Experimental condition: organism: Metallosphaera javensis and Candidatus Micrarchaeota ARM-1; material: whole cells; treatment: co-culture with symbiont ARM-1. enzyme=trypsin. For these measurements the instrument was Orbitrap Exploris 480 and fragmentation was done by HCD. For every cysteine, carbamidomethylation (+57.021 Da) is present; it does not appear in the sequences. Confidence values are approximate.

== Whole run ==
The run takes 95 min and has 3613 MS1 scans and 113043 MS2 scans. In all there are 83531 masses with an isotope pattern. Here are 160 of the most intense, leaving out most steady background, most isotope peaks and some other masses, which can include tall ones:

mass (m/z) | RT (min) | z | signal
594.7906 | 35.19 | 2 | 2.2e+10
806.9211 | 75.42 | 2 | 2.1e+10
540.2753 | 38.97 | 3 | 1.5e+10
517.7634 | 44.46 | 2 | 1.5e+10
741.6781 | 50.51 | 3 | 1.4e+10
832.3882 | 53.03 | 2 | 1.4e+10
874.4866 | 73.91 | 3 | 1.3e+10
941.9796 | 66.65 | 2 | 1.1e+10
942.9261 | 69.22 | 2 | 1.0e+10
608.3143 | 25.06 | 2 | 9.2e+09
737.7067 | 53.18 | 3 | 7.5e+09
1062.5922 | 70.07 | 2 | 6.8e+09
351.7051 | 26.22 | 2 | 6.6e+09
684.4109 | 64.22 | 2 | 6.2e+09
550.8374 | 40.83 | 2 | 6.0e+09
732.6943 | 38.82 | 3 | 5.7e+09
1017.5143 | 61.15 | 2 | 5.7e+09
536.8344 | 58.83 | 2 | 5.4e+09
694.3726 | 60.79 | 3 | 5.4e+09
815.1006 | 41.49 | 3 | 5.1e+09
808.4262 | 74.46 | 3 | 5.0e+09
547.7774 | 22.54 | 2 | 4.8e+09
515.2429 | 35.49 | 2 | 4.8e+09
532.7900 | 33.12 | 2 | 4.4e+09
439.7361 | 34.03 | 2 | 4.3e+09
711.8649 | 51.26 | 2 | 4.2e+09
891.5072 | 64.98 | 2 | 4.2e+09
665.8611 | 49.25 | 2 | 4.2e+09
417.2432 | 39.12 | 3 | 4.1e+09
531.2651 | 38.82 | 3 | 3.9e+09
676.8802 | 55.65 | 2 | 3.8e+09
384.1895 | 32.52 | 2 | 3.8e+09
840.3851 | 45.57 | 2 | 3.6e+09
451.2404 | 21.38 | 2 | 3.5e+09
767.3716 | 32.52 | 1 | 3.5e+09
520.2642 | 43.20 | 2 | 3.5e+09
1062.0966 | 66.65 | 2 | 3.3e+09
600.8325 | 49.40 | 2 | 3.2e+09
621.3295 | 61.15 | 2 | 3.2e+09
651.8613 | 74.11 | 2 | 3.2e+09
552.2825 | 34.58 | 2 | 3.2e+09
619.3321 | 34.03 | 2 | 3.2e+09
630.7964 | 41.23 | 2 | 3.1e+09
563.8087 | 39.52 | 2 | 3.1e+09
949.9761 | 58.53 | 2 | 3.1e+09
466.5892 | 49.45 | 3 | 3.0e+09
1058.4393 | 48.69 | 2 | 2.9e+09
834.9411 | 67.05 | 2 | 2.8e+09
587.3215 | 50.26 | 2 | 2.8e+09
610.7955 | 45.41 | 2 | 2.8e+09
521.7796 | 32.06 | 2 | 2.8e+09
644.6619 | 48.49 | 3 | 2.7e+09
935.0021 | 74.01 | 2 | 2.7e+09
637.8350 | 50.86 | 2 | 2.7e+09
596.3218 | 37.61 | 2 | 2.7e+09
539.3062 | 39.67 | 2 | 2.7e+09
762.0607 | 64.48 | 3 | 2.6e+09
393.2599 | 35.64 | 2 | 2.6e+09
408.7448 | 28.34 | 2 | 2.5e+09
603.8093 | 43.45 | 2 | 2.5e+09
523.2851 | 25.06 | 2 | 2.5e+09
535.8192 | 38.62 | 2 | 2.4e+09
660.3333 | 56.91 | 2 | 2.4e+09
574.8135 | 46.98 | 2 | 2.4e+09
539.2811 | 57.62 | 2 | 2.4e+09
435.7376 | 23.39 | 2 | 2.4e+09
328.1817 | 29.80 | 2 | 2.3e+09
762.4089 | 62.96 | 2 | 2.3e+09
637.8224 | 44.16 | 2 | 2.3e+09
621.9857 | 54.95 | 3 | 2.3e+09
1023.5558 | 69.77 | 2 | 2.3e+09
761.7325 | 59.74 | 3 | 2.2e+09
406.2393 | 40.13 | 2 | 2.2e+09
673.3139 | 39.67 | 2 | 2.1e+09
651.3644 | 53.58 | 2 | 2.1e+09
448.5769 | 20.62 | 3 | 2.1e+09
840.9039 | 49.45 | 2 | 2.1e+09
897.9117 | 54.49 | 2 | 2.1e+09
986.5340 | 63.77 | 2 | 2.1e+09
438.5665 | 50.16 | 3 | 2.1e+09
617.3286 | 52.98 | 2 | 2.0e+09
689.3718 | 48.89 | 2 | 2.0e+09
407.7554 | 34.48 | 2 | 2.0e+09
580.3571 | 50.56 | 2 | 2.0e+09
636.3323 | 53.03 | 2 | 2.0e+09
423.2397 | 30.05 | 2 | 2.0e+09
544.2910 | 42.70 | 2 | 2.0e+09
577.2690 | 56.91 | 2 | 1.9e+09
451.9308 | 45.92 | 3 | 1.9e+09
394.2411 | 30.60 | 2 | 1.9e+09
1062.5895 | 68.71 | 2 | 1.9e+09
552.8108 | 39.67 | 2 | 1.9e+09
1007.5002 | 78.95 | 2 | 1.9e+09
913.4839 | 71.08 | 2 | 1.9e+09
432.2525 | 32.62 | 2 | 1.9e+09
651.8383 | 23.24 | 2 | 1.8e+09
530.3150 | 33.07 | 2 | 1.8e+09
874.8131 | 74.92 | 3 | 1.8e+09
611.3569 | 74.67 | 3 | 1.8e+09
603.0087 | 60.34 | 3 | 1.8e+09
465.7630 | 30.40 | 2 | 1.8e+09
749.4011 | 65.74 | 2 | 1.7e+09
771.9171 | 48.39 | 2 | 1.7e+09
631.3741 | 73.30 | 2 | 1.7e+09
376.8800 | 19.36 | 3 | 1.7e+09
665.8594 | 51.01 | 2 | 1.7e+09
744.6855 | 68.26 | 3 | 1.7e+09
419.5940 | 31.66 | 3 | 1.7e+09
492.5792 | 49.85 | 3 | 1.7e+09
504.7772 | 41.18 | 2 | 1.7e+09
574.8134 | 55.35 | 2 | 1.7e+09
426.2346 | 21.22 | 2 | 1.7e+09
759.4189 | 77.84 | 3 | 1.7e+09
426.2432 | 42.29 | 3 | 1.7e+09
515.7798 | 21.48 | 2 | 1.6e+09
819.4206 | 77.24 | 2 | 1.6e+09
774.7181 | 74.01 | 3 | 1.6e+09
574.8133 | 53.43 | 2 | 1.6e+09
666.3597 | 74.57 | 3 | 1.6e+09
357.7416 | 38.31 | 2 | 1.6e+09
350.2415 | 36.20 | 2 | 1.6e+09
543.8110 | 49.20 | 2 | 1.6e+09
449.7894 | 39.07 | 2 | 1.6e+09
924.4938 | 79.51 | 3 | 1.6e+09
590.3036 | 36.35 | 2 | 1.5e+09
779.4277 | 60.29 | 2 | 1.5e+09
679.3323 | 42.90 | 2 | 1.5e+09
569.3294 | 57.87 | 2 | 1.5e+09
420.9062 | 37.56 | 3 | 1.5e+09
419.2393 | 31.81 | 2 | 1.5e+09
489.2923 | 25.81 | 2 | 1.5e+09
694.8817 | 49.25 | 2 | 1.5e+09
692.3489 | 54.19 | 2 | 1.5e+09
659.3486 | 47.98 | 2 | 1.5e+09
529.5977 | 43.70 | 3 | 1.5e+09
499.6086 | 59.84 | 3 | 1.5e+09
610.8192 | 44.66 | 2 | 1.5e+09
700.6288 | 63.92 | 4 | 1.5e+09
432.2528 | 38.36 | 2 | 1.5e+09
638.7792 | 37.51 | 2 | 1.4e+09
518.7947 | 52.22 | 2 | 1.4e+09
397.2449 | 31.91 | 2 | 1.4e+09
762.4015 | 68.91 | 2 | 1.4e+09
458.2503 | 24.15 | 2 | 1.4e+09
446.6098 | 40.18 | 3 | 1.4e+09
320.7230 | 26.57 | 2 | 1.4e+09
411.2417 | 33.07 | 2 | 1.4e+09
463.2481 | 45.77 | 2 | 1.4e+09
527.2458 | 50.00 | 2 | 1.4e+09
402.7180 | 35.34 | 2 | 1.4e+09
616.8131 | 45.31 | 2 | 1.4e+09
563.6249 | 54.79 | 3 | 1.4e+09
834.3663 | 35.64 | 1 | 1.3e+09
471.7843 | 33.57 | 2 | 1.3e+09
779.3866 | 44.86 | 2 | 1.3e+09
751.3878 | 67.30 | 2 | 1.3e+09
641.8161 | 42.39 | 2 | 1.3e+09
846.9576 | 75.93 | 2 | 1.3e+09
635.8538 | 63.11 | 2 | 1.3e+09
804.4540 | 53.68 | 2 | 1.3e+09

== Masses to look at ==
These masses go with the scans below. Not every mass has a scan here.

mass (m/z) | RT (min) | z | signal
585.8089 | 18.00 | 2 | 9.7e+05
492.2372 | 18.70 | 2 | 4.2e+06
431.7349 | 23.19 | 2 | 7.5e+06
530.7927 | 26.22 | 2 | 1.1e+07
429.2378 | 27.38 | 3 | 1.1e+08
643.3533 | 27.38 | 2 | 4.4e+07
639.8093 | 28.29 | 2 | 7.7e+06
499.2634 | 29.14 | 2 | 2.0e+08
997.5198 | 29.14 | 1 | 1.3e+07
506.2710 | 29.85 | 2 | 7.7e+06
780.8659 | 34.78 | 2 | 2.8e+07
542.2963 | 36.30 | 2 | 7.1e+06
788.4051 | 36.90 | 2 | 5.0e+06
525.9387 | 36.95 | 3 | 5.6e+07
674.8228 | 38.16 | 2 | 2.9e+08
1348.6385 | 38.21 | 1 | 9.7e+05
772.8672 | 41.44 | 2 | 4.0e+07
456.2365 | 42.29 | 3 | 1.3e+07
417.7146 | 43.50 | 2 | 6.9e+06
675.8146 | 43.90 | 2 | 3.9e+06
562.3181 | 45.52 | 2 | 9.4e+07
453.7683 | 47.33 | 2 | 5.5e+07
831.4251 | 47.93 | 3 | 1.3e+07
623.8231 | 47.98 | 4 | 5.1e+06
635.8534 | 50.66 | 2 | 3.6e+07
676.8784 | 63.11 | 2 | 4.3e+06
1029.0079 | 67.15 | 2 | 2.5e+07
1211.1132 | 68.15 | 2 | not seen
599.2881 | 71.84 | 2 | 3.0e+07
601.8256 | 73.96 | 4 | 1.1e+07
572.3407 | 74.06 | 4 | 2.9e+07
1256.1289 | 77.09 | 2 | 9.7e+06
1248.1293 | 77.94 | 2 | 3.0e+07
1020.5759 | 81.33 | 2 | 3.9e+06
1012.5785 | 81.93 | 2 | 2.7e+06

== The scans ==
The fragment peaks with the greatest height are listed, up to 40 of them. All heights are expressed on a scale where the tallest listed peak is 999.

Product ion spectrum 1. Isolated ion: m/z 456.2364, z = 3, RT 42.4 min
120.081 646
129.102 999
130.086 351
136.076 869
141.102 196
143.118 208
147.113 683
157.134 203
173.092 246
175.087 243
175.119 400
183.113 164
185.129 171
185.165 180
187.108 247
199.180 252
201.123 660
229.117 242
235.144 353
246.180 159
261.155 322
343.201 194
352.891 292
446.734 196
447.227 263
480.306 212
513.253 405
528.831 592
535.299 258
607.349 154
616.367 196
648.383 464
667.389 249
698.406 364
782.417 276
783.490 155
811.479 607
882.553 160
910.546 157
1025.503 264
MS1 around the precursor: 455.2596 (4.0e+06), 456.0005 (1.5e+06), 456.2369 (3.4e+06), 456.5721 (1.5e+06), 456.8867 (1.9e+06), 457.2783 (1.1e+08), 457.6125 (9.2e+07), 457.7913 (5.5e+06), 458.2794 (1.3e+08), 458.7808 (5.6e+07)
Peak assignments: y1+ +R = 175.119; y5+ = 667.389; y6+ +D = 782.417; y8+ +DQ = 1025.503; y8++ = 513.253; b2+ +ID = 229.117; y7-H2O++ = 446.734; y7-NH3++ = 447.227; a2+ = 201.123
Best hit: IDLDQDHELLR [0.99]

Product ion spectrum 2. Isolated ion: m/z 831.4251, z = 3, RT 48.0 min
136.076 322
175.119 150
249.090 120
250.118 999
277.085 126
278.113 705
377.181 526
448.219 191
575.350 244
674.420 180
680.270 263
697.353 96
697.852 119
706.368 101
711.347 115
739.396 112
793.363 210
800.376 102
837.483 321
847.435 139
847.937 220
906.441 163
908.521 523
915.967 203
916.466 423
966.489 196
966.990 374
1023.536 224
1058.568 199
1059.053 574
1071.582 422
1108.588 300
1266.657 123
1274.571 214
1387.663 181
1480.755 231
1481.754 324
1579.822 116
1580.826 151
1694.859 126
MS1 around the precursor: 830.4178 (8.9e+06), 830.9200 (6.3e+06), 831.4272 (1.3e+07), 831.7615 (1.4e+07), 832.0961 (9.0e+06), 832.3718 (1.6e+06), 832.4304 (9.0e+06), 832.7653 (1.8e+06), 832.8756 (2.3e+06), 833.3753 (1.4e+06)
Peak assignments: y1+ +R = 175.119; y5+ = 575.350; y6+ +V = 674.420; y7+ +Y = 837.483; y8+ +A = 908.521; y9+ +Y = 1071.582; y14+ = 1480.755; y15+ +V = 1579.822; y16++ +N = 847.435; y17++ +H = 915.967; y18++ +T = 966.489; b2+ +NY = 278.113; b3+ +V = 377.181; b4+ +A = 448.219; b14++ = 711.347; a2+ = 250.118; Imm-Y = 136.076; y16++ isotope = 847.937; y17++ isotope = 916.466; y18++ isotope = 966.990; y14+ isotope = 1481.754; y15+ isotope = 1580.826
Best hit: NYVALTHNVGGTGHYAYVSILSR [0.99]

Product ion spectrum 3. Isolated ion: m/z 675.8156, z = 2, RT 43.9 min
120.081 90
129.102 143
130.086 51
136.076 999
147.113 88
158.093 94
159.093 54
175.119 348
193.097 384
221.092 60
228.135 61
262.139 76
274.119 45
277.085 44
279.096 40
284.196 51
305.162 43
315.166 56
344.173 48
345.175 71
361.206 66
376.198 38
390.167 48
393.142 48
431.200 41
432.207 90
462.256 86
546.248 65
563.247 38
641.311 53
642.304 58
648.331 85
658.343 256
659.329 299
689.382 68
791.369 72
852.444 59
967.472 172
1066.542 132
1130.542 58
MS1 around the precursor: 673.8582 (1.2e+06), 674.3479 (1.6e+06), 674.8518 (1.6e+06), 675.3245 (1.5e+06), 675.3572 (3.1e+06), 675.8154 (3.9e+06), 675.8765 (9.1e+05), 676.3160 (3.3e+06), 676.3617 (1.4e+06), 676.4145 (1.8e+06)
Peak assignments: none made
Best hit: not identified

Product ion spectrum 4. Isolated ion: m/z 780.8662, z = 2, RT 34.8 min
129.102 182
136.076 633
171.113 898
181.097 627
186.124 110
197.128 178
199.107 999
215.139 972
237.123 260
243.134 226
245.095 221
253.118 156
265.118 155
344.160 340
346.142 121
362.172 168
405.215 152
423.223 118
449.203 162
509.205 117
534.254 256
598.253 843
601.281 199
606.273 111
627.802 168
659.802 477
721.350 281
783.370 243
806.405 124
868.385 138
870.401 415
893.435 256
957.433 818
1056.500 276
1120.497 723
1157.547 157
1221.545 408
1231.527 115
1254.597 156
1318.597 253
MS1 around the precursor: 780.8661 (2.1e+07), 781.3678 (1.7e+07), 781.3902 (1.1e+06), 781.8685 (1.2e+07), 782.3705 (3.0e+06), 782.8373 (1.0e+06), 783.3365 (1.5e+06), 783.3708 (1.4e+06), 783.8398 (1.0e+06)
Peak assignments: y2+ +YA = 253.118; y5+ +PM[+15.9949]T = 598.253; y7+ +GK = 783.370; y8+ +S = 870.401; y9+ +S = 957.433; y10+ +Y = 1120.497; y11+ +T = 1221.545; y12+ +P = 1318.597; y12++ = 659.802; b2+ +EL = 243.134; y5-CH4SO+ = 534.254; y8-CH4SO+ = 806.405; y9-CH4SO+ = 893.435; y10-CH4SO+ = 1056.500; y11-CH4SO+ = 1157.547; y12-CH4SO+ = 1254.597; y12-CH4SO++ = 627.802; b4-H2O+ = 423.223; a2+ = 215.139; internal-PT-CO = 171.113; internal-PT-H2O = 181.097; internal-GK = 186.124; internal-PT = 199.107; internal-TY-CO = 237.123; internal-PM[+15.9949] = 245.095; internal-TY = 265.118; internal-PTY-H2O = 344.160; internal-PM[+15.9949]T = 346.142; internal-PTY = 362.172; internal-PTYS = 449.203; internal-PM[+15.9949]TY = 509.205; Imm-Y = 136.076
Best hit: ELPTYSSGKPM[+15.9949]TYA [0.99]

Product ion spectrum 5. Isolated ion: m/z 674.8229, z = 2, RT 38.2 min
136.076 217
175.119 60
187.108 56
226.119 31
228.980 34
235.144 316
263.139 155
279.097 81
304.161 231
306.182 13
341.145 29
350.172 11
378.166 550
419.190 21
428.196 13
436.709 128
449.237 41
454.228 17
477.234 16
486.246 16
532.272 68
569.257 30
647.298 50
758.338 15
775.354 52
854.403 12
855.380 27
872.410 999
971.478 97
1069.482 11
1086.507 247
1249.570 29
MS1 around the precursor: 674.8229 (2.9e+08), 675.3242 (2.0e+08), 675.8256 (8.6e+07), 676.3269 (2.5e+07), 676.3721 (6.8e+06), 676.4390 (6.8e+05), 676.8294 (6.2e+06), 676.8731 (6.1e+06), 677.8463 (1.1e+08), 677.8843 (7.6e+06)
Peak assignments: y1+ +R = 175.119; y2+ +E = 304.161; y3+ +D = 419.190; y4+ +I = 532.272; y5+ +D = 647.298; y6+ +Q = 775.354; y7+ +P = 872.410; y7++ = 436.709; y8+ +V = 971.478; y8++ = 486.246; y9+ +D = 1086.507; y10+ +Y = 1249.570; b2+ +VY = 263.139; b3+ +D = 378.166; b4+ +V = 477.234; y6-NH3+ = 758.338; y7-H2O+ = 854.403; y7-NH3+ = 855.380; y7-NH3++ = 428.196; y9-NH3+ = 1069.482; a2+ = 235.144; a3+ = 350.172; a4+ = 449.237; internal-PQ = 226.119; internal-YD = 279.097; internal-PQD = 341.145; internal-PQDI = 454.228; internal-PQDID = 569.257; Imm-Y = 136.076
Best hit: VYDVPQDIDER [0.99]

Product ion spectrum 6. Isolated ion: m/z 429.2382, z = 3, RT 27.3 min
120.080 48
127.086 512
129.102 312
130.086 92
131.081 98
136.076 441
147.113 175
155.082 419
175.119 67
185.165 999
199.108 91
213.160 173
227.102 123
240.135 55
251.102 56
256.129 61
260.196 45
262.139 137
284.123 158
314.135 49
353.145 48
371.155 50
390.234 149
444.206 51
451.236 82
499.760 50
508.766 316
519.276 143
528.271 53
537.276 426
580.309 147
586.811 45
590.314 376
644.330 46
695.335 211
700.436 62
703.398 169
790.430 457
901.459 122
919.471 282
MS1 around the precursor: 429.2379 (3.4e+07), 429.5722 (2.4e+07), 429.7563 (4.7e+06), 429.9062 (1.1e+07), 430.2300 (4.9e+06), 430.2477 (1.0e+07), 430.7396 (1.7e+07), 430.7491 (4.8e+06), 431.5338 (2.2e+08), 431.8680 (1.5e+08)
Peak assignments: y1+ +K = 147.113; y2+ +D = 262.139; y3+ +K = 390.234; y4+ +E = 519.276; y5+ +A = 590.314; y6+ +L = 703.398; y7+ +S = 790.430; y8+ +E = 919.471; y9++ +P = 508.766; y10++ +G = 537.276; y11++ +V = 586.811; b2+ +LV = 213.160; y1-H2O+ = 129.102; y1-NH3+ = 130.086; y8-H2O+ = 901.459; y8-H2O++ = 451.236; y9-H2O++ = 499.760; y10-H2O++ = 528.271; a2+ = 185.165; internal-GP-CO = 127.086; internal-GP = 155.082; internal-PE-CO = 199.108; internal-PE = 227.102; internal-GPE = 284.123; internal-PES = 314.135; internal-GPES = 371.155; internal-AEKD = 444.206
Best hit: LVGPESLAEKDK [0.99]

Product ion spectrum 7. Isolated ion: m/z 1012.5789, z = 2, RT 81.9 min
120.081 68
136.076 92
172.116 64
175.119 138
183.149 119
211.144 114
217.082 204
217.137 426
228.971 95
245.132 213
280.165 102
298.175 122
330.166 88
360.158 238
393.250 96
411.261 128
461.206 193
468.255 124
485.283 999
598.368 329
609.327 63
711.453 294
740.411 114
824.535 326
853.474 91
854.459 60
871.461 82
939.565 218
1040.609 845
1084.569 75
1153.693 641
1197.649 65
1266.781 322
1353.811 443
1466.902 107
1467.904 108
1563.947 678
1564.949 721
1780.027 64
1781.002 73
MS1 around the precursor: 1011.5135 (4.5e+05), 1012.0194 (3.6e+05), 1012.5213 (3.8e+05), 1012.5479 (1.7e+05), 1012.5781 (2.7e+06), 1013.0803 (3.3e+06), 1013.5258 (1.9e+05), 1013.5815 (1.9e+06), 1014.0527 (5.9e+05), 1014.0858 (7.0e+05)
Peak assignments: y1+ +R = 175.119; y4+ +PNV = 485.283; y5+ +L = 598.368; y6+ +L = 711.453; y7+ +I = 824.535; y8+ +D = 939.565; y9+ +T = 1040.609; y10+ +I = 1153.693; y11+ +L = 1266.781; y12+ +S = 1353.811; y13+ +L = 1466.902; y14+ +P = 1563.947; y16+ +DT = 1780.027; b2+ +ML = 245.132; b3+ +D = 360.158; b4+ +T = 461.206; b8+ = 871.461; y4-NH3+ = 468.255; a2+ = 217.137; internal-PL-CO = 183.149; internal-PL = 211.144; internal-DT = 217.082; internal-PLS-H2O = 280.165; internal-PLS = 298.175; internal-LDT = 330.166; internal-PLSL = 411.261; y13+ isotope = 1467.904; y14+ isotope = 1564.949
Best hit: MLDTPLSLITDILLPNVR [0.99]

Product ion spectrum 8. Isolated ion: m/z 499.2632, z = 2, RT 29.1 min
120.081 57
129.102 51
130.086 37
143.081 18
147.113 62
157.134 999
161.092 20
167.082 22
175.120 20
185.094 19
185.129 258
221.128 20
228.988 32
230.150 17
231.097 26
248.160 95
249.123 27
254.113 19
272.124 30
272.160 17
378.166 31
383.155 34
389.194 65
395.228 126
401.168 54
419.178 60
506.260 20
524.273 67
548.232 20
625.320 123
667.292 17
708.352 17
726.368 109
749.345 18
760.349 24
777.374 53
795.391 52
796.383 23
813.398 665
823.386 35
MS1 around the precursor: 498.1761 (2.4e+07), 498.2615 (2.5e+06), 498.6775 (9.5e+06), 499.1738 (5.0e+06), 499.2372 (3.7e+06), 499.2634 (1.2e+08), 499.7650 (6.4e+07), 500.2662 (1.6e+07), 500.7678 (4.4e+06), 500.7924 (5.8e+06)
Peak assignments: y1+ +K = 147.113; y2+ +T = 248.160; y3+ +F = 395.228; y4+ +E = 524.273; y5+ +T = 625.320; y6+ +T = 726.368; y7+ +S = 813.398; b2+ +AL = 185.129; b3+ +S = 272.160; y1-H2O+ = 129.102; y1-NH3+ = 130.086; y2-H2O+ = 230.150; y4-H2O+ = 506.260; y6-H2O+ = 708.352; y7-H2O+ = 795.391; a2+ = 157.134; internal-FT-CO = 221.128; internal-TE = 231.097; internal-FT = 249.123; internal-TEF = 378.166; internal-STTE = 419.178; Imm-F = 120.081
Best hit: ALSTTEFTK [0.99]

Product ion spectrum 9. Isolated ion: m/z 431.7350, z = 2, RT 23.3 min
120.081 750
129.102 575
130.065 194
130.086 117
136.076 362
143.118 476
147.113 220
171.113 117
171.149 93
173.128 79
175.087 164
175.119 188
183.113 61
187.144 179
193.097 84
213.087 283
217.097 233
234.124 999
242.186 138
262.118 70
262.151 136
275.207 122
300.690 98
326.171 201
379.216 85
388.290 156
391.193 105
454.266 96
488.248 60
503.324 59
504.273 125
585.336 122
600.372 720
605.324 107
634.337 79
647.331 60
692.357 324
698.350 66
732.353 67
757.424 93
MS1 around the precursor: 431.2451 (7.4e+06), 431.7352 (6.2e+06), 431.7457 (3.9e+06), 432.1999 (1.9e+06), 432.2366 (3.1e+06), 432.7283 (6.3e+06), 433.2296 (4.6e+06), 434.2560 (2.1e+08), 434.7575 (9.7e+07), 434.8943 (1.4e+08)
Peak assignments: y1+ +R = 175.119; y2+ +S = 262.151; y3+ +E = 391.193; y4+ +I = 504.273; y5+ +T = 605.324; y6+ +S = 692.357; b2+ +GL = 171.113; b5-H2O+ = 454.266; a2+ = 143.118
Best hit: GLSTIESR [0.99]

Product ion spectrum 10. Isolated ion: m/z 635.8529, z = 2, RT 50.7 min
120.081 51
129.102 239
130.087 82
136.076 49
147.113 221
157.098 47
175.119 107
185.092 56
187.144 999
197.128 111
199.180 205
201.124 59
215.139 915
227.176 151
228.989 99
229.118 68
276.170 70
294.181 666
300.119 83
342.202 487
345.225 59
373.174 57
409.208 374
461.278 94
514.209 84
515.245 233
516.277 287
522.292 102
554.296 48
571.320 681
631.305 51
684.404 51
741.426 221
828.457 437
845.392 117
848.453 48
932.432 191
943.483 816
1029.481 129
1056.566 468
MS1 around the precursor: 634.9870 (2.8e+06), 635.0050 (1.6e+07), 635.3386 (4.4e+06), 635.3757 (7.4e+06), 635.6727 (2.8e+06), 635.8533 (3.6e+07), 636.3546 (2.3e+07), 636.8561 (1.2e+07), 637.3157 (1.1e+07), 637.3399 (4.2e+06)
Peak assignments: none made
Best hit: not identified

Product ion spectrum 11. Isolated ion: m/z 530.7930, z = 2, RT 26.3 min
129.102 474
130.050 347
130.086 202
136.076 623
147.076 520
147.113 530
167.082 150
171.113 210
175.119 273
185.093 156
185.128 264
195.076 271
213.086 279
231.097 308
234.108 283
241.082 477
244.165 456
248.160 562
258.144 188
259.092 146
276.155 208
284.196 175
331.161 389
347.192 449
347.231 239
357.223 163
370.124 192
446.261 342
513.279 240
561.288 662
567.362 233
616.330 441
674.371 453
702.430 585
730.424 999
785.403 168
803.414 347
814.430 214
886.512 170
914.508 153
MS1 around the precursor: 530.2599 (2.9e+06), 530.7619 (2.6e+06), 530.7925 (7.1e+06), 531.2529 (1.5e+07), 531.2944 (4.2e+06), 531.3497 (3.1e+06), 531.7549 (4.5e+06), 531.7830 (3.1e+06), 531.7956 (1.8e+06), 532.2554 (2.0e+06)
Peak assignments: y1+ +Q = 147.076; y2+ +S = 234.108; y3+ +P = 331.161; b3+ +VTR = 357.223; b5+ +PL = 567.362; b6+ +Y = 730.424; b8+ +PS = 914.508; y1-NH3+ = 130.050; a6+ = 702.430; a8+ = 886.512; Imm-Y = 136.076
Best hit: VTRPLYPSQ [0.99]

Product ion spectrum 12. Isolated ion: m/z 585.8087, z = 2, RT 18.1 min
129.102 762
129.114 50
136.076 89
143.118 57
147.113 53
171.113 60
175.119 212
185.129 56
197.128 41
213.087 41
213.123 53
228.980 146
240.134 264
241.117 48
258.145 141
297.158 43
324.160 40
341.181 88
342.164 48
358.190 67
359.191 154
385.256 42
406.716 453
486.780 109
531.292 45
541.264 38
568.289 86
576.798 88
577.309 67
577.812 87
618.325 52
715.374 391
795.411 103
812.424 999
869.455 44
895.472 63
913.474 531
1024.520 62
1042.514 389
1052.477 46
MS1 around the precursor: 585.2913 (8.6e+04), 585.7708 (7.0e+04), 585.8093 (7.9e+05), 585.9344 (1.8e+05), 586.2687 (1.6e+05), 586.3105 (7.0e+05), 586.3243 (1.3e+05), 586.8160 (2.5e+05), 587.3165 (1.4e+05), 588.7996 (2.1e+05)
Peak assignments: y1+ +R = 175.119; y4+ +NLE = 531.292; y5+ +S = 618.325; y6+ +P = 715.374; y6++ = 358.190; y7+ +P = 812.424; y7++ = 406.716; y8+ +T = 913.474; y9+ +E = 1042.514; b2+ +KE = 258.145; b3+ +T = 359.191; y8-H2O+ = 895.472; b2-H2O+ = 240.134; b2-NH3+ = 241.117; b3-H2O+ = 341.181; b3-NH3+ = 342.164; parent-H2O++ = 576.798; internal-PSNLE = 541.264; Imm-R = 129.114
Best hit: KETPPSNLER [0.99]

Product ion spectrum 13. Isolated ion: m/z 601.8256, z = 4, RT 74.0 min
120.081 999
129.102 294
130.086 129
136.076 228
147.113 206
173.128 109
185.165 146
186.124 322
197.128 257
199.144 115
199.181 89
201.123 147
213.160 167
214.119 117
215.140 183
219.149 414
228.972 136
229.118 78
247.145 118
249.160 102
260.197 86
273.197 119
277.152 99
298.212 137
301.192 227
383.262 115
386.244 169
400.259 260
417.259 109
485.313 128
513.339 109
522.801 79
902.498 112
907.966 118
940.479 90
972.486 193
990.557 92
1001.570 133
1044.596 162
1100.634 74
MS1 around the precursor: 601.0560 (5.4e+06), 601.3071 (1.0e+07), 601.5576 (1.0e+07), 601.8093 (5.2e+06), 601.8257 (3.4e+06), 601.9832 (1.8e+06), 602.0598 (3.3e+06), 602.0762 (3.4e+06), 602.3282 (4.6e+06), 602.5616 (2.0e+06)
Peak assignments: y1+ +K = 147.113; y2+ +I = 260.197; y9+ = 1044.596; y9++ = 522.801; y1-H2O+ = 129.102; y1-NH3+ = 130.086; a2+ = 215.140; internal-ALL = 298.212; Imm-F = 120.081
Best hit: EIDDFEKVSALLSEELKTPIK [0.60]

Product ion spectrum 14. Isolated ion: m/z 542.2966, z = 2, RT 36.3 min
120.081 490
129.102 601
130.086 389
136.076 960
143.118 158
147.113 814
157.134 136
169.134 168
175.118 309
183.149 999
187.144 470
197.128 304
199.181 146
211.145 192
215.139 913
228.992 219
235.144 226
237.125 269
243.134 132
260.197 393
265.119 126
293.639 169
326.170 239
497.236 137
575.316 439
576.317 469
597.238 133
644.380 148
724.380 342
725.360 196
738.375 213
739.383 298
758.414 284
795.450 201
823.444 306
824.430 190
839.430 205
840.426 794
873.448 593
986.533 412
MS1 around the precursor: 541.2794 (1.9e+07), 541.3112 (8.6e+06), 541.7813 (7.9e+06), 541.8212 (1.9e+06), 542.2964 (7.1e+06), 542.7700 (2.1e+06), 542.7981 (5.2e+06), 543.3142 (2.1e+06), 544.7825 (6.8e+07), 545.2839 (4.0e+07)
Peak assignments: y1+ +K = 147.113; y2+ +I = 260.197; y6+ = 644.380; y8+ +DN = 873.448; y9+ +L = 986.533; b2+ +PL = 211.145; b3+ +D = 326.170; b5+ +NG = 497.236; y1-H2O+ = 129.102; y1-NH3+ = 130.086; a2+ = 183.149
Best hit: PLDNGPMVIK [0.99]

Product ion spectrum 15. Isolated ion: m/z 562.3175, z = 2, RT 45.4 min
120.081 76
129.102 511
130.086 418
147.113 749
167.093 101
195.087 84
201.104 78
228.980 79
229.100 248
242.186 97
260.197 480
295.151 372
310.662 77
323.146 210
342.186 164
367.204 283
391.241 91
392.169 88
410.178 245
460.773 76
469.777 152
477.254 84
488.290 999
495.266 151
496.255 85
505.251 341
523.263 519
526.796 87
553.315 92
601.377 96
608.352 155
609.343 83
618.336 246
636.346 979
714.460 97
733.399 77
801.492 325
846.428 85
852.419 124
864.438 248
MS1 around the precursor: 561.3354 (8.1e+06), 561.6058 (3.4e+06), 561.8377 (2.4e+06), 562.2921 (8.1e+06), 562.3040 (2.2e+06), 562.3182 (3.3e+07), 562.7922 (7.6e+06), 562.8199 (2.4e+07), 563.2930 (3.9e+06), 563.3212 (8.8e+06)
Peak assignments: y1+ +K = 147.113; y2+ +L = 260.197; y3+ +M = 391.241; y4+ +P = 488.290; y5+ +I = 601.377; y6+ +L = 714.460; y7+ +S = 801.492; y8++ +H = 469.777; y10++ +GG = 526.796; b4+ = 323.146; b5+ +S = 410.178; b6+ +L = 523.263; b7+ +I = 636.346; b8+ +P = 733.399; b8++ = 367.204; b9+ +M = 864.438; y1-H2O+ = 129.102; y1-NH3+ = 130.086; y2-H2O+ = 242.186; y8-H2O++ = 460.773; b5-H2O+ = 392.169; b6-H2O+ = 505.251; b7-H2O+ = 618.336; b9-H2O+ = 846.428; a4+ = 295.151; a6+ = 495.266; a7+ = 608.352; parent-H2O++ = 553.315; internal-GH-CO = 167.093; internal-GH = 195.087; internal-PM-CO = 201.104; internal-PM = 229.100; internal-IPM = 342.186
Best hit: AGGHSLIPMLK [0.99]

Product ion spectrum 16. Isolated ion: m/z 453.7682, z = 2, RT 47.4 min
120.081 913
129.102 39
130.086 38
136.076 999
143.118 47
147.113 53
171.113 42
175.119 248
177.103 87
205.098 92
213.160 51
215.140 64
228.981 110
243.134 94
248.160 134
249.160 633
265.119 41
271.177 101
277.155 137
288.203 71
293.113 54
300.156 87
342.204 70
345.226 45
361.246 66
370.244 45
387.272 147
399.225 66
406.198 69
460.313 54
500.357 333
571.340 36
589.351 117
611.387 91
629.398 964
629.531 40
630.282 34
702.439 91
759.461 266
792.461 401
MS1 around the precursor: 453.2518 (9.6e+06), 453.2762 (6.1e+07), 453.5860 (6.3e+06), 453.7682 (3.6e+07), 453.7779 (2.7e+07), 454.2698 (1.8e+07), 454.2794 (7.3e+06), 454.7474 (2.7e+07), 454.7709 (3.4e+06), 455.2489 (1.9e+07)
Peak assignments: y1+ +K = 147.113; y2+ +T = 248.160; y3+ +I = 361.246; y4+ +V = 460.313; y5+ +E = 589.351; y6+ +L = 702.439; y7+ +G = 759.461; b2+ +FG = 205.098; y1-H2O+ = 129.102; y1-NH3+ = 130.086; y5-H2O+ = 571.340; a2+ = 177.103; internal-GLE = 300.156; internal-LEV = 342.204; internal-GLEV = 399.225; Imm-F = 120.081
Best hit: FGLEVITK [0.99]

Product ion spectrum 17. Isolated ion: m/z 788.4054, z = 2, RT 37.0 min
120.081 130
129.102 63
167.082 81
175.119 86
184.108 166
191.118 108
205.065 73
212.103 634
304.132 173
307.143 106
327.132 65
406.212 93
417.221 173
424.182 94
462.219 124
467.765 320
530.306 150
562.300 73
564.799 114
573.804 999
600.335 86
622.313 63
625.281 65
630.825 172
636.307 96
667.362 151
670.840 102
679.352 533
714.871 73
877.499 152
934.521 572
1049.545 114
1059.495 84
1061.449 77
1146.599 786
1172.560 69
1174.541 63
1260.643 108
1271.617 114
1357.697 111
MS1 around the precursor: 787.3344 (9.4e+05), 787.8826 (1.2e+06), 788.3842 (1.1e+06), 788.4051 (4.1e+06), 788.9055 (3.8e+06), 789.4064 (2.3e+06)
Peak assignments: y1+ +R = 175.119; y4+ +GNA = 417.221; y5+ +L = 530.306; y6+ +H = 667.362; y8+ +PL = 877.499; y9+ +G = 934.521; y9++ = 467.765; y10+ +D = 1049.545; y11+ +P = 1146.599; y11++ = 573.804; y12+ +N = 1260.643; y12++ = 630.825; y13+ +P = 1357.697; y13++ = 679.352; y14++ +A = 714.871; y11-H2O++ = 564.799; y12-NH3++ = 622.313; y13-NH3++ = 670.840; a2+ = 191.118; internal-PN-CO = 184.108; internal-PN = 212.103; internal-NPD = 327.132; internal-PNPD = 424.182; Imm-F = 120.081
Best hit: FAPNPDGPLHLGNAR [0.99]

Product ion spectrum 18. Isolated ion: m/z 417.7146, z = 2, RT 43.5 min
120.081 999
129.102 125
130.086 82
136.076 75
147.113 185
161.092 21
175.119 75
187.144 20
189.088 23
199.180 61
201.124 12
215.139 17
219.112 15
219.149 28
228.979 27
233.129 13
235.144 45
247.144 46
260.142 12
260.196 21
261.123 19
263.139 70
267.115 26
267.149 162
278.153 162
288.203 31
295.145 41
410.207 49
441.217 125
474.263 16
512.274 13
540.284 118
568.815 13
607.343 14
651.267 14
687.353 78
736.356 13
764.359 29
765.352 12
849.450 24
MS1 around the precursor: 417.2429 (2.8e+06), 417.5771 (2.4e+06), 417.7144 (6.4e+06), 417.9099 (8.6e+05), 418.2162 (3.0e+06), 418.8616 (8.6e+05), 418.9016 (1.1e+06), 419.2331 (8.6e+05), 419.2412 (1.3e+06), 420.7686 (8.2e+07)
Peak assignments: none made
Best hit: unknown

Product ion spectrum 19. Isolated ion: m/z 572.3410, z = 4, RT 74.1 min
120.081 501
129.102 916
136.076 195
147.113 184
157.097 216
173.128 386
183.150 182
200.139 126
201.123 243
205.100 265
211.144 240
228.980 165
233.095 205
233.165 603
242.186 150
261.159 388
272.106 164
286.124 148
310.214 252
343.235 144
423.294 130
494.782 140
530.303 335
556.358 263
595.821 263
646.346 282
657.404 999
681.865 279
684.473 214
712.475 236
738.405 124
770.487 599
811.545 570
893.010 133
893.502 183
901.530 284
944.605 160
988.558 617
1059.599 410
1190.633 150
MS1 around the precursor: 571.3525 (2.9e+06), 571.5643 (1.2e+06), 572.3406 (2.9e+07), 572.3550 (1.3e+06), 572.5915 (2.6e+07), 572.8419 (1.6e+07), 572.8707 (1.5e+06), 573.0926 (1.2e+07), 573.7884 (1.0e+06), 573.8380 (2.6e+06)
Peak assignments: none made
Best hit: unassigned

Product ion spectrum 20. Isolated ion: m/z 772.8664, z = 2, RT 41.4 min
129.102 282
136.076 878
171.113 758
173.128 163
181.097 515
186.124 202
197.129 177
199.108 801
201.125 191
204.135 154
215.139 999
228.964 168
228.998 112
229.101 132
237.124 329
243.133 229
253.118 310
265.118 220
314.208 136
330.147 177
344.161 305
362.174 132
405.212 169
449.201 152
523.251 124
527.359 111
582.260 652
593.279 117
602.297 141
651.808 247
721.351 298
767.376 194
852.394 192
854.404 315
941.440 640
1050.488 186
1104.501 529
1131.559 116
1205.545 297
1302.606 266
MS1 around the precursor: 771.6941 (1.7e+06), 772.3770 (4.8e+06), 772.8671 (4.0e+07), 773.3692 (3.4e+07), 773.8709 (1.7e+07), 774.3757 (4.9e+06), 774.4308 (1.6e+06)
Against scan 4, this peptide measures about 16.00 Da lighter. Shared peaks include scan 4's b2+ and y2+. Shifted by that mass: that scan's y5+ to 582.260, y7+ to 767.376, y8+ to 854.404, y9+ to 941.440, y10+ to 1104.501.
Peak assignments: y2+ +YA = 253.118; y5+ +PMT = 582.260; y7+ +GK = 767.376; y8+ +S = 854.404; y9+ +S = 941.440; y10+ +Y = 1104.501; y11+ +T = 1205.545; y12+ +P = 1302.606; y12++ = 651.808; b2+ +EL = 243.133; a2+ = 215.139; internal-PT-CO = 171.113; internal-PT-H2O = 181.097; internal-GK = 186.124; internal-PT = 199.108; internal-PM = 229.101; internal-TY-CO = 237.124; internal-TY = 265.118; internal-PMT = 330.147; internal-PTY-H2O = 344.161; internal-PTY = 362.174; internal-PTYS = 449.201; Imm-Y = 136.076
Best hit: ELPTYSSGKPMTYA [0.99]

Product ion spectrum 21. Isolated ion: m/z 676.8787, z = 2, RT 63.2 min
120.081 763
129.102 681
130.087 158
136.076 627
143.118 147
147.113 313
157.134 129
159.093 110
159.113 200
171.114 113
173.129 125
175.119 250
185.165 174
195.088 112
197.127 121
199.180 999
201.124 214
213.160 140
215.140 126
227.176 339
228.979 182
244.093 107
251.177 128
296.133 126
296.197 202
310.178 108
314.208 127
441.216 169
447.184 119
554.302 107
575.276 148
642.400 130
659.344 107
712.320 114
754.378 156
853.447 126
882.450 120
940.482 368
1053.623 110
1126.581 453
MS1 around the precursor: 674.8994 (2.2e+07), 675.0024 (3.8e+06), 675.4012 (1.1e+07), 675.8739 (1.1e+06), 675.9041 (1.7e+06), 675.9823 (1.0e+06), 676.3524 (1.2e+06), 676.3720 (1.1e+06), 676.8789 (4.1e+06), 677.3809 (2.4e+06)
Peak assignments: y1+ +K = 147.113; y2+ +Y = 310.178; y3+ +M = 441.216; y4+ +I = 554.302; y6+ +AE = 754.378; y7+ +V = 853.447; y8+ +S = 940.482; y10+ +SV = 1126.581; b2+ +LI = 227.176; b3+ +S = 314.208; y1-H2O+ = 129.102; y1-NH3+ = 130.087; b3-H2O+ = 296.197; a2+ = 199.180; internal-VA-CO = 143.118; internal-VA = 171.114; internal-IS-CO = 173.129; internal-IS = 201.124; Imm-Y = 136.076
Best hit: LISVSVAEIMYK [0.99]

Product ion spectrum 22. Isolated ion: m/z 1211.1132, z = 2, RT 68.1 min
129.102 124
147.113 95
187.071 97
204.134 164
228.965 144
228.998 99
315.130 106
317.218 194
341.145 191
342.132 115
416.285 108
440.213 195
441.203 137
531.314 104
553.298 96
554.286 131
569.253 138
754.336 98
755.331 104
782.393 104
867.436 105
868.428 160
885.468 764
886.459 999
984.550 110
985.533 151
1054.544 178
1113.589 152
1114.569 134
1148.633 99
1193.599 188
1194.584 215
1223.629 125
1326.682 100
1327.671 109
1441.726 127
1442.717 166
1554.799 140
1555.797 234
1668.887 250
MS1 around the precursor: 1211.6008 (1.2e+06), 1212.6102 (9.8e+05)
Peak assignments: y1+ +K = 147.113; y2+ +G = 204.134; y3+ +L = 317.218; y4+ +V = 416.285; y8+ = 885.468; y10+ +EV = 1113.589; y12+ +NV = 1326.682; y13+ +D = 1441.726; y14+ +L = 1554.799; b2+ +GE = 187.071; b3+ +Q = 315.130; b7+ = 754.336; y1-H2O+ = 129.102; internal-PNE = 341.145; internal-PNEV = 440.213; internal-PNEVI = 553.298; internal-PEENV = 569.253; y14+ isotope = 1555.797
Best hit: GEQPNEVILDNVEVPEENVLGK [0.99]

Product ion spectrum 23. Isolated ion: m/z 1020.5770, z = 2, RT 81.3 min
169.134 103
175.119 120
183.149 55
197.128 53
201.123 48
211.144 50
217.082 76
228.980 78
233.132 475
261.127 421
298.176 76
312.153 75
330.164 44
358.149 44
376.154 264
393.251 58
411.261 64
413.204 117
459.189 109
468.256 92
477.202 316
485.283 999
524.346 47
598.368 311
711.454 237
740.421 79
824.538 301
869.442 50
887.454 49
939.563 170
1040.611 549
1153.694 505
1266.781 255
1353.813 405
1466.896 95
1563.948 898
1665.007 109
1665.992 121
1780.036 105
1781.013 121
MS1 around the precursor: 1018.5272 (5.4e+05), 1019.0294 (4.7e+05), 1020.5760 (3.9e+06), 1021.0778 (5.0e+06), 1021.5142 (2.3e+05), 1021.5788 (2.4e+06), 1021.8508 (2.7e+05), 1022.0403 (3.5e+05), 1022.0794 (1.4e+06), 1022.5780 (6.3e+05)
Against scan 7, this peptide measures about 16.00 Da heavier. Recurring here: scan 7's y8+, y9+, y10+, y11+, y12+, y13+, y14+ and y16+. Moved by the same mass: that scan's b2+ to 261.127, b3+ to 376.154, b4+ to 477.202, b8+ to 887.454.
Peak assignments: y1+ +R = 175.119; y4+ +PNV = 485.283; y5+ +L = 598.368; y6+ +L = 711.454; y7+ +I = 824.538; y8+ +D = 939.563; y9+ +T = 1040.611; y10+ +I = 1153.694; y11+ +L = 1266.781; y12+ +S = 1353.813; y13+ +L = 1466.896; y14+ +P = 1563.948; y15+ +T = 1665.007; y16+ +D = 1780.036; b2+ +M[+15.9949]L = 261.127; b3+ +D = 376.154; b4+ +T = 477.202; b8+ = 887.454; y4-NH3+ = 468.256; b2-CH4SO+ = 197.128; b3-CH4SO+ = 312.153; b4-CH4SO+ = 413.204; b4-H2O+ = 459.189; b8-H2O+ = 869.442; a2+ = 233.132; internal-PL-CO = 183.149; internal-LS = 201.123; internal-PL = 211.144; internal-DT = 217.082; internal-PLS = 298.176; internal-LDT = 330.164; internal-PLSL = 411.261; internal-PLSLI = 524.346
Best hit: M[+15.9949]LDTPLSLITDILLPNVR [0.99]

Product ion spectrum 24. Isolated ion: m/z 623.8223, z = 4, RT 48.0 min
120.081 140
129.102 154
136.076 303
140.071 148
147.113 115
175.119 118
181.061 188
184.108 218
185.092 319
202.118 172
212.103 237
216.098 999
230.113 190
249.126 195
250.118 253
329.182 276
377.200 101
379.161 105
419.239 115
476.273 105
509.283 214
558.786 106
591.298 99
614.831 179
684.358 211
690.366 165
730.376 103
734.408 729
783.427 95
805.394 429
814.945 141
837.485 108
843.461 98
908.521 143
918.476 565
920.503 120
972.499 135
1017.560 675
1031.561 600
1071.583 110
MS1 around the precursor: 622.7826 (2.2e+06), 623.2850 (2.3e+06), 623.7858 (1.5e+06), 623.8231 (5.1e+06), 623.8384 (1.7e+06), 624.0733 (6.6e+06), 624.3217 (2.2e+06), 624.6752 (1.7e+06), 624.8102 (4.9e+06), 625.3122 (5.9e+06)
The same neutral mass as scan 2, at another charge and at about the same time. Recurring here: that scan's y1+, y7+, y8+ and y9+.
Peak assignments: y1+ +R = 175.119; y7+ = 837.485; y8+ +A = 908.521; y9+ +Y = 1071.583; a2+ = 250.118; Imm-Y = 136.076
Best hit: NYVALTHNVGGTGHYAYVSILSR [0.60]

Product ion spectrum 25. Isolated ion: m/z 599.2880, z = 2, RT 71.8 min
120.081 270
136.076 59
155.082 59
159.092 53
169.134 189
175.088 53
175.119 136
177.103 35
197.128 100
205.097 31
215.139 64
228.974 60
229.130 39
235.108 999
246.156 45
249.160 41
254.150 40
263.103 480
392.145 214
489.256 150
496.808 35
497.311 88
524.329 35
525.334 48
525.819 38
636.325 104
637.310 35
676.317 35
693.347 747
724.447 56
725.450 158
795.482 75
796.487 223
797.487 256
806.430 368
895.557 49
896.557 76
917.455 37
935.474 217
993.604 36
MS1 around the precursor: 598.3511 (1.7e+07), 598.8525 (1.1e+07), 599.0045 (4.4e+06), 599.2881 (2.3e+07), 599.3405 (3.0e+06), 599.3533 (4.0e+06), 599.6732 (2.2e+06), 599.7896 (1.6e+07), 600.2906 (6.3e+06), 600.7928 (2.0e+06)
Peak assignments: y1+ +R = 175.119; y2+ +A = 246.156; y4+ +GW = 489.256; y5+ +F = 636.325; y6+ +G = 693.347; y7+ +I = 806.430; y8+ +E = 935.474; b2+ +DF = 263.103; b3+ +E = 392.145; y2-NH3+ = 229.130; y6-NH3+ = 676.317; y8-H2O+ = 917.455; a2+ = 235.108; internal-GF-CO = 177.103; internal-GF = 205.097; Imm-F = 120.081; Imm-W = 159.092
Best hit: DFEIGFGWAR [0.99]

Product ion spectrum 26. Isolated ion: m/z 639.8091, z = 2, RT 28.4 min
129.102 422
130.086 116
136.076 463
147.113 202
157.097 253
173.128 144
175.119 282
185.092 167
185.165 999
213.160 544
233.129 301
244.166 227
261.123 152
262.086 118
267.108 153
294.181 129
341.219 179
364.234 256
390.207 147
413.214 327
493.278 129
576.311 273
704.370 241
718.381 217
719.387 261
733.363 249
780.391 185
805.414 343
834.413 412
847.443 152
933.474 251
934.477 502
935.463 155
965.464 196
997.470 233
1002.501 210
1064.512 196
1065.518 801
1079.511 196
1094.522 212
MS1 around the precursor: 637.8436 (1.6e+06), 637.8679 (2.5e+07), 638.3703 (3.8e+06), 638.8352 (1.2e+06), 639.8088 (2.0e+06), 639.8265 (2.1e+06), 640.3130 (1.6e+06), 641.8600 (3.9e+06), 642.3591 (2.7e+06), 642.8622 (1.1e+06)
Peak assignments: none made
Best hit: unidentified

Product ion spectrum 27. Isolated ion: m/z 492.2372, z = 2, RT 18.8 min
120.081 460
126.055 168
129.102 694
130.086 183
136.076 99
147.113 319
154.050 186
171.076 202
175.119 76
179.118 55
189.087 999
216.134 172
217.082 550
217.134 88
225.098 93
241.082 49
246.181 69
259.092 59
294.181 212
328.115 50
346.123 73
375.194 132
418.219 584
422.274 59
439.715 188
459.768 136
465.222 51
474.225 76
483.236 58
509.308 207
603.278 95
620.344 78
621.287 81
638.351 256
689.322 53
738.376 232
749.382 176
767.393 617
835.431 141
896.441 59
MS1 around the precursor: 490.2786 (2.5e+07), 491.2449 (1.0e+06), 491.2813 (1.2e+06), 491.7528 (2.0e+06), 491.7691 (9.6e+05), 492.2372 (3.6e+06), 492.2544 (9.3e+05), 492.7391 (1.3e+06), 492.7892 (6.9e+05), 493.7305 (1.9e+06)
Peak assignments: y1+ +K = 147.113; y2+ +F = 294.181; y3+ +K = 422.274; y4+ +S = 509.308; y5+ +E = 638.351; y6+ +E = 767.393; y7+ +E = 896.441; b2+ +SE = 217.082; b3+ +E = 346.123; y1-H2O+ = 129.102; y1-NH3+ = 130.086; y5-H2O+ = 620.344; y6-H2O+ = 749.382; y6-H2O++ = 375.194; y7-H2O++ = 439.715; b3-H2O+ = 328.115; a2+ = 189.087; parent-H2O++ = 483.236; internal-SK = 216.134; internal-EE-H2O = 241.082; internal-EE = 259.092; Imm-F = 120.081
Best hit: SEEESKFK [0.99]

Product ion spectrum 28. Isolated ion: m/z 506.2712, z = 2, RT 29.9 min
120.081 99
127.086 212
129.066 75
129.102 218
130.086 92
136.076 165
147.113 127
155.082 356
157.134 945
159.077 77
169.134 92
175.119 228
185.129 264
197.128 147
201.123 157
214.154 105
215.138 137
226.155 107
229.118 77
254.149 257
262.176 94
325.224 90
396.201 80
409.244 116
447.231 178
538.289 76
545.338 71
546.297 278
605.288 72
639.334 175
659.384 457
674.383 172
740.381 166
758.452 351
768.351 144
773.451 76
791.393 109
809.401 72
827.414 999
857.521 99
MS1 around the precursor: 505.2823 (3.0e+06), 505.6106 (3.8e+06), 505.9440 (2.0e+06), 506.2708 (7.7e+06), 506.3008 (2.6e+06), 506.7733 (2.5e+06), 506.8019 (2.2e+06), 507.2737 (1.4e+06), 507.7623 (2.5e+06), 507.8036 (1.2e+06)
Peak assignments: none made
Best hit: unknown

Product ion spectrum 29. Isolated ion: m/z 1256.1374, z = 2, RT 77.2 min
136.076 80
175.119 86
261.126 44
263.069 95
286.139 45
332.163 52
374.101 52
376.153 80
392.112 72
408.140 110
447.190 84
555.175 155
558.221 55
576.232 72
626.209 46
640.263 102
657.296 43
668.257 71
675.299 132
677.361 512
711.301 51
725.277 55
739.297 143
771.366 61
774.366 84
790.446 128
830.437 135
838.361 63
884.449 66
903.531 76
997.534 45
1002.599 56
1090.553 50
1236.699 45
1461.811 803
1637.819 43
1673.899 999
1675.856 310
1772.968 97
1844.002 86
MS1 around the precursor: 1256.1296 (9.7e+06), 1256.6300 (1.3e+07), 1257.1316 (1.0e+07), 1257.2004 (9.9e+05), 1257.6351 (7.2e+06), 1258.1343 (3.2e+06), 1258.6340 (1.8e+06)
Peak assignments: y1+ +R = 175.119; y5+ = 677.361; y6+ +I = 790.446; y7+ +I = 903.531; y8+ +V = 1002.599; y10+ +SF = 1236.699; y12+ +PQ = 1461.811; y14+ +PD = 1673.899; y15+ +V = 1772.968; y16+ +A = 1844.002; b3+ +YED = 408.140; b4+ +M[+15.9949] = 555.175; b5+ +I = 668.257; b6+ +A = 739.297; b7+ +V = 838.361; b6-CH4SO+ = 675.299; b7-CH4SO+ = 774.366; a5+ = 640.263; a6+ = 711.301; internal-M[+15.9949]I = 261.126; internal-DM[+15.9949] = 263.069; internal-M[+15.9949]IA = 332.163; internal-EDM[+15.9949]-H2O = 374.101; internal-DM[+15.9949]I = 376.153; internal-EDM[+15.9949] = 392.112; internal-DM[+15.9949]IA = 447.190; Imm-Y = 136.076
Best hit: YEDM[+15.9949]IAVPDPQSFVIIPYLER [0.90]

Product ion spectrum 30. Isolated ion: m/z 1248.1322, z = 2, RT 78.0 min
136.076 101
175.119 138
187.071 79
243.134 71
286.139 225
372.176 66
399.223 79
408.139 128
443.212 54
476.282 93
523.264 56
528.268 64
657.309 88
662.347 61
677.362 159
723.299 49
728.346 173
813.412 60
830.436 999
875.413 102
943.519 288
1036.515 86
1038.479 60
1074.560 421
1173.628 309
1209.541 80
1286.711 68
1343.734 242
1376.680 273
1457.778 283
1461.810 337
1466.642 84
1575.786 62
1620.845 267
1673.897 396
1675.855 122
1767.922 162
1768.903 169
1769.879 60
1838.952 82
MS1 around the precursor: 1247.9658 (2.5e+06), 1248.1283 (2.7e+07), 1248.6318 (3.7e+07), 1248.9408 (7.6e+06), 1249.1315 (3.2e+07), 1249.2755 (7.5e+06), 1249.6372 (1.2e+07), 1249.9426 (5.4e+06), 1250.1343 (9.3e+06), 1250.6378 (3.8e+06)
Relative to scan 29, this peptide measures about 16.01 Da lighter. Shared peaks include scan 29's b3+, y1+, y5+, y12+ and y14+. Moved by the same mass: that scan's b6+ to 723.299.
Peak assignments: y1+ +R = 175.119; y5+ = 677.362; y12+ = 1461.810; y14+ +PD = 1673.897; b3+ +YED = 408.139; b6+ +MIA = 723.299; Imm-Y = 136.076
Best hit: YEDMIAVPDPQSFVIIPYLER [0.90]
Likely co-fragmented peptide: FPQNYSSLVEDADVLYVDIAQPDQTDIAIYNAR/3 at m/z 1248.61, with y4+ = 523.264; b9+ = 1036.515; y12+ = 1376.680; b13+ = 1466.642; y14+ = 1575.786

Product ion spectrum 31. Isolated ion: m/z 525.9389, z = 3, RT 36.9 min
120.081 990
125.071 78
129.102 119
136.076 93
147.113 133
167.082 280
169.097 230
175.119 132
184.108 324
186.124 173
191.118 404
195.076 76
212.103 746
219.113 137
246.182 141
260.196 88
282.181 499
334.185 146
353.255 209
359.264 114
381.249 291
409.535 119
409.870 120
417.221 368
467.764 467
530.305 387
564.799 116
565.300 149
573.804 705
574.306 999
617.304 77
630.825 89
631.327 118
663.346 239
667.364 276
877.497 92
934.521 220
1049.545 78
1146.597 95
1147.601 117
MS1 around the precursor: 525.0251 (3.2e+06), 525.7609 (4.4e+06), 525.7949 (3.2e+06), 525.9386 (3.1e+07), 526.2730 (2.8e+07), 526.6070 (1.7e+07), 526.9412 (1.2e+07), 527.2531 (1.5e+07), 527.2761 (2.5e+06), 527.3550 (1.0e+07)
Same neutral mass as scan 17, at another charge and at about the same time. The peaks in common include that scan's y6+, y8+, y9+, y9++, y10+, y11+, y11++ and y12++.
Peak assignments: y1+ +R = 175.119; y4+ +GNA = 417.221; y5+ +L = 530.305; y6+ +H = 667.364; y6++ = 334.185; y8+ +PL = 877.497; y9+ +G = 934.521; y9++ = 467.764; y10+ +D = 1049.545; y11+ +P = 1146.597; y11++ = 573.804; y12++ +N = 630.825; b2+ +FA = 219.113; y11-H2O++ = 564.799; a2+ = 191.118; internal-AP = 169.097; internal-PN-CO = 184.108; internal-PN = 212.103; internal-PDGPLH = 617.304; Imm-F = 120.081; y11-H2O++ isotope = 565.300; y11++ isotope = 574.306; y12++ isotope = 631.327; y11+ isotope = 1147.601
Best hit: FAPNPDGPLHLGNAR [0.99]

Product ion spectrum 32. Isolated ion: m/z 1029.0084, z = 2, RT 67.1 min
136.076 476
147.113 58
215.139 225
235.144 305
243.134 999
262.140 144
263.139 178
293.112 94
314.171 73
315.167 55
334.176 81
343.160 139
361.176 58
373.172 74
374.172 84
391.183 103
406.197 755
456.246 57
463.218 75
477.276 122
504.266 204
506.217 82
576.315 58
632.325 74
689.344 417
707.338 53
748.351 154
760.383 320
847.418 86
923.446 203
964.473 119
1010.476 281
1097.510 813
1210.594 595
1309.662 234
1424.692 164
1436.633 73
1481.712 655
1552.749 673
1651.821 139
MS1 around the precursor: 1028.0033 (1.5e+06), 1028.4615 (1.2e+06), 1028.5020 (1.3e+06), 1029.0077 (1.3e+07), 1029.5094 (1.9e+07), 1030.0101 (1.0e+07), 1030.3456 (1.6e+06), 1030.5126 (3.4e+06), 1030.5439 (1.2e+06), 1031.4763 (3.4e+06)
Peak assignments: none made
Best hit: none found

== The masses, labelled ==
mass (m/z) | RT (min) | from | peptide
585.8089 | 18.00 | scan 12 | KETPPSNLER
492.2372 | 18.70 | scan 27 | SEEESKFK
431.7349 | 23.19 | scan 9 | GLSTIESR
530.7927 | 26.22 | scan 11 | VTRPLYPSQ
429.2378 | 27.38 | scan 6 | LVGPESLAEKDK
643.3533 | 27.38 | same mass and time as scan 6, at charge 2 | LVGPESLAEKDK
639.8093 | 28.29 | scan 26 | unknown
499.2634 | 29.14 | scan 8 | ALSTTEFTK
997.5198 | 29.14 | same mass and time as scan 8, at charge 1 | ALSTTEFTK
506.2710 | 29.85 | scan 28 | unknown
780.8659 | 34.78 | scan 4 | ELPTYSSGKPM[+15.9949]TYA
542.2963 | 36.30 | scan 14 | PLDNGPMVIK
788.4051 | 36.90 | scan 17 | FAPNPDGPLHLGNAR
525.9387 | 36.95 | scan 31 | FAPNPDGPLHLGNAR
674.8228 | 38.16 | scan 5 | VYDVPQDIDER
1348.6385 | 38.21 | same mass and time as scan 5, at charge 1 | VYDVPQDIDER
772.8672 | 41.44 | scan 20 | ELPTYSSGKPMTYA
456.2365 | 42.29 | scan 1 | IDLDQDHELLR
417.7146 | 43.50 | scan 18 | unknown
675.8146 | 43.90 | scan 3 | unknown
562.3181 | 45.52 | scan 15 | AGGHSLIPMLK
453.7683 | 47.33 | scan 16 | FGLEVITK
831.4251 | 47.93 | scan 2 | NYVALTHNVGGTGHYAYVSILSR
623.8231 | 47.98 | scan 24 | NYVALTHNVGGTGHYAYVSILSR (uncertain)
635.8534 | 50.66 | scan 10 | unknown
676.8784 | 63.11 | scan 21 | LISVSVAEIMYK
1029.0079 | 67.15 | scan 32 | unknown
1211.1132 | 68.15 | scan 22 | GEQPNEVILDNVEVPEENVLGK
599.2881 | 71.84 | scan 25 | DFEIGFGWAR
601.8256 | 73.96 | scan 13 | EIDDFEKVSALLSEELKTPIK (uncertain)
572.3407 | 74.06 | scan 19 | unknown
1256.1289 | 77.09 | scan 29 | YEDM[+15.9949]IAVPDPQSFVIIPYLER
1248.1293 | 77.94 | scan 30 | YEDMIAVPDPQSFVIIPYLER
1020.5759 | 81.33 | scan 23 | M[+15.9949]LDTPLSLITDILLPNVR
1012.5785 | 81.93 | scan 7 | MLDTPLSLITDILLPNVR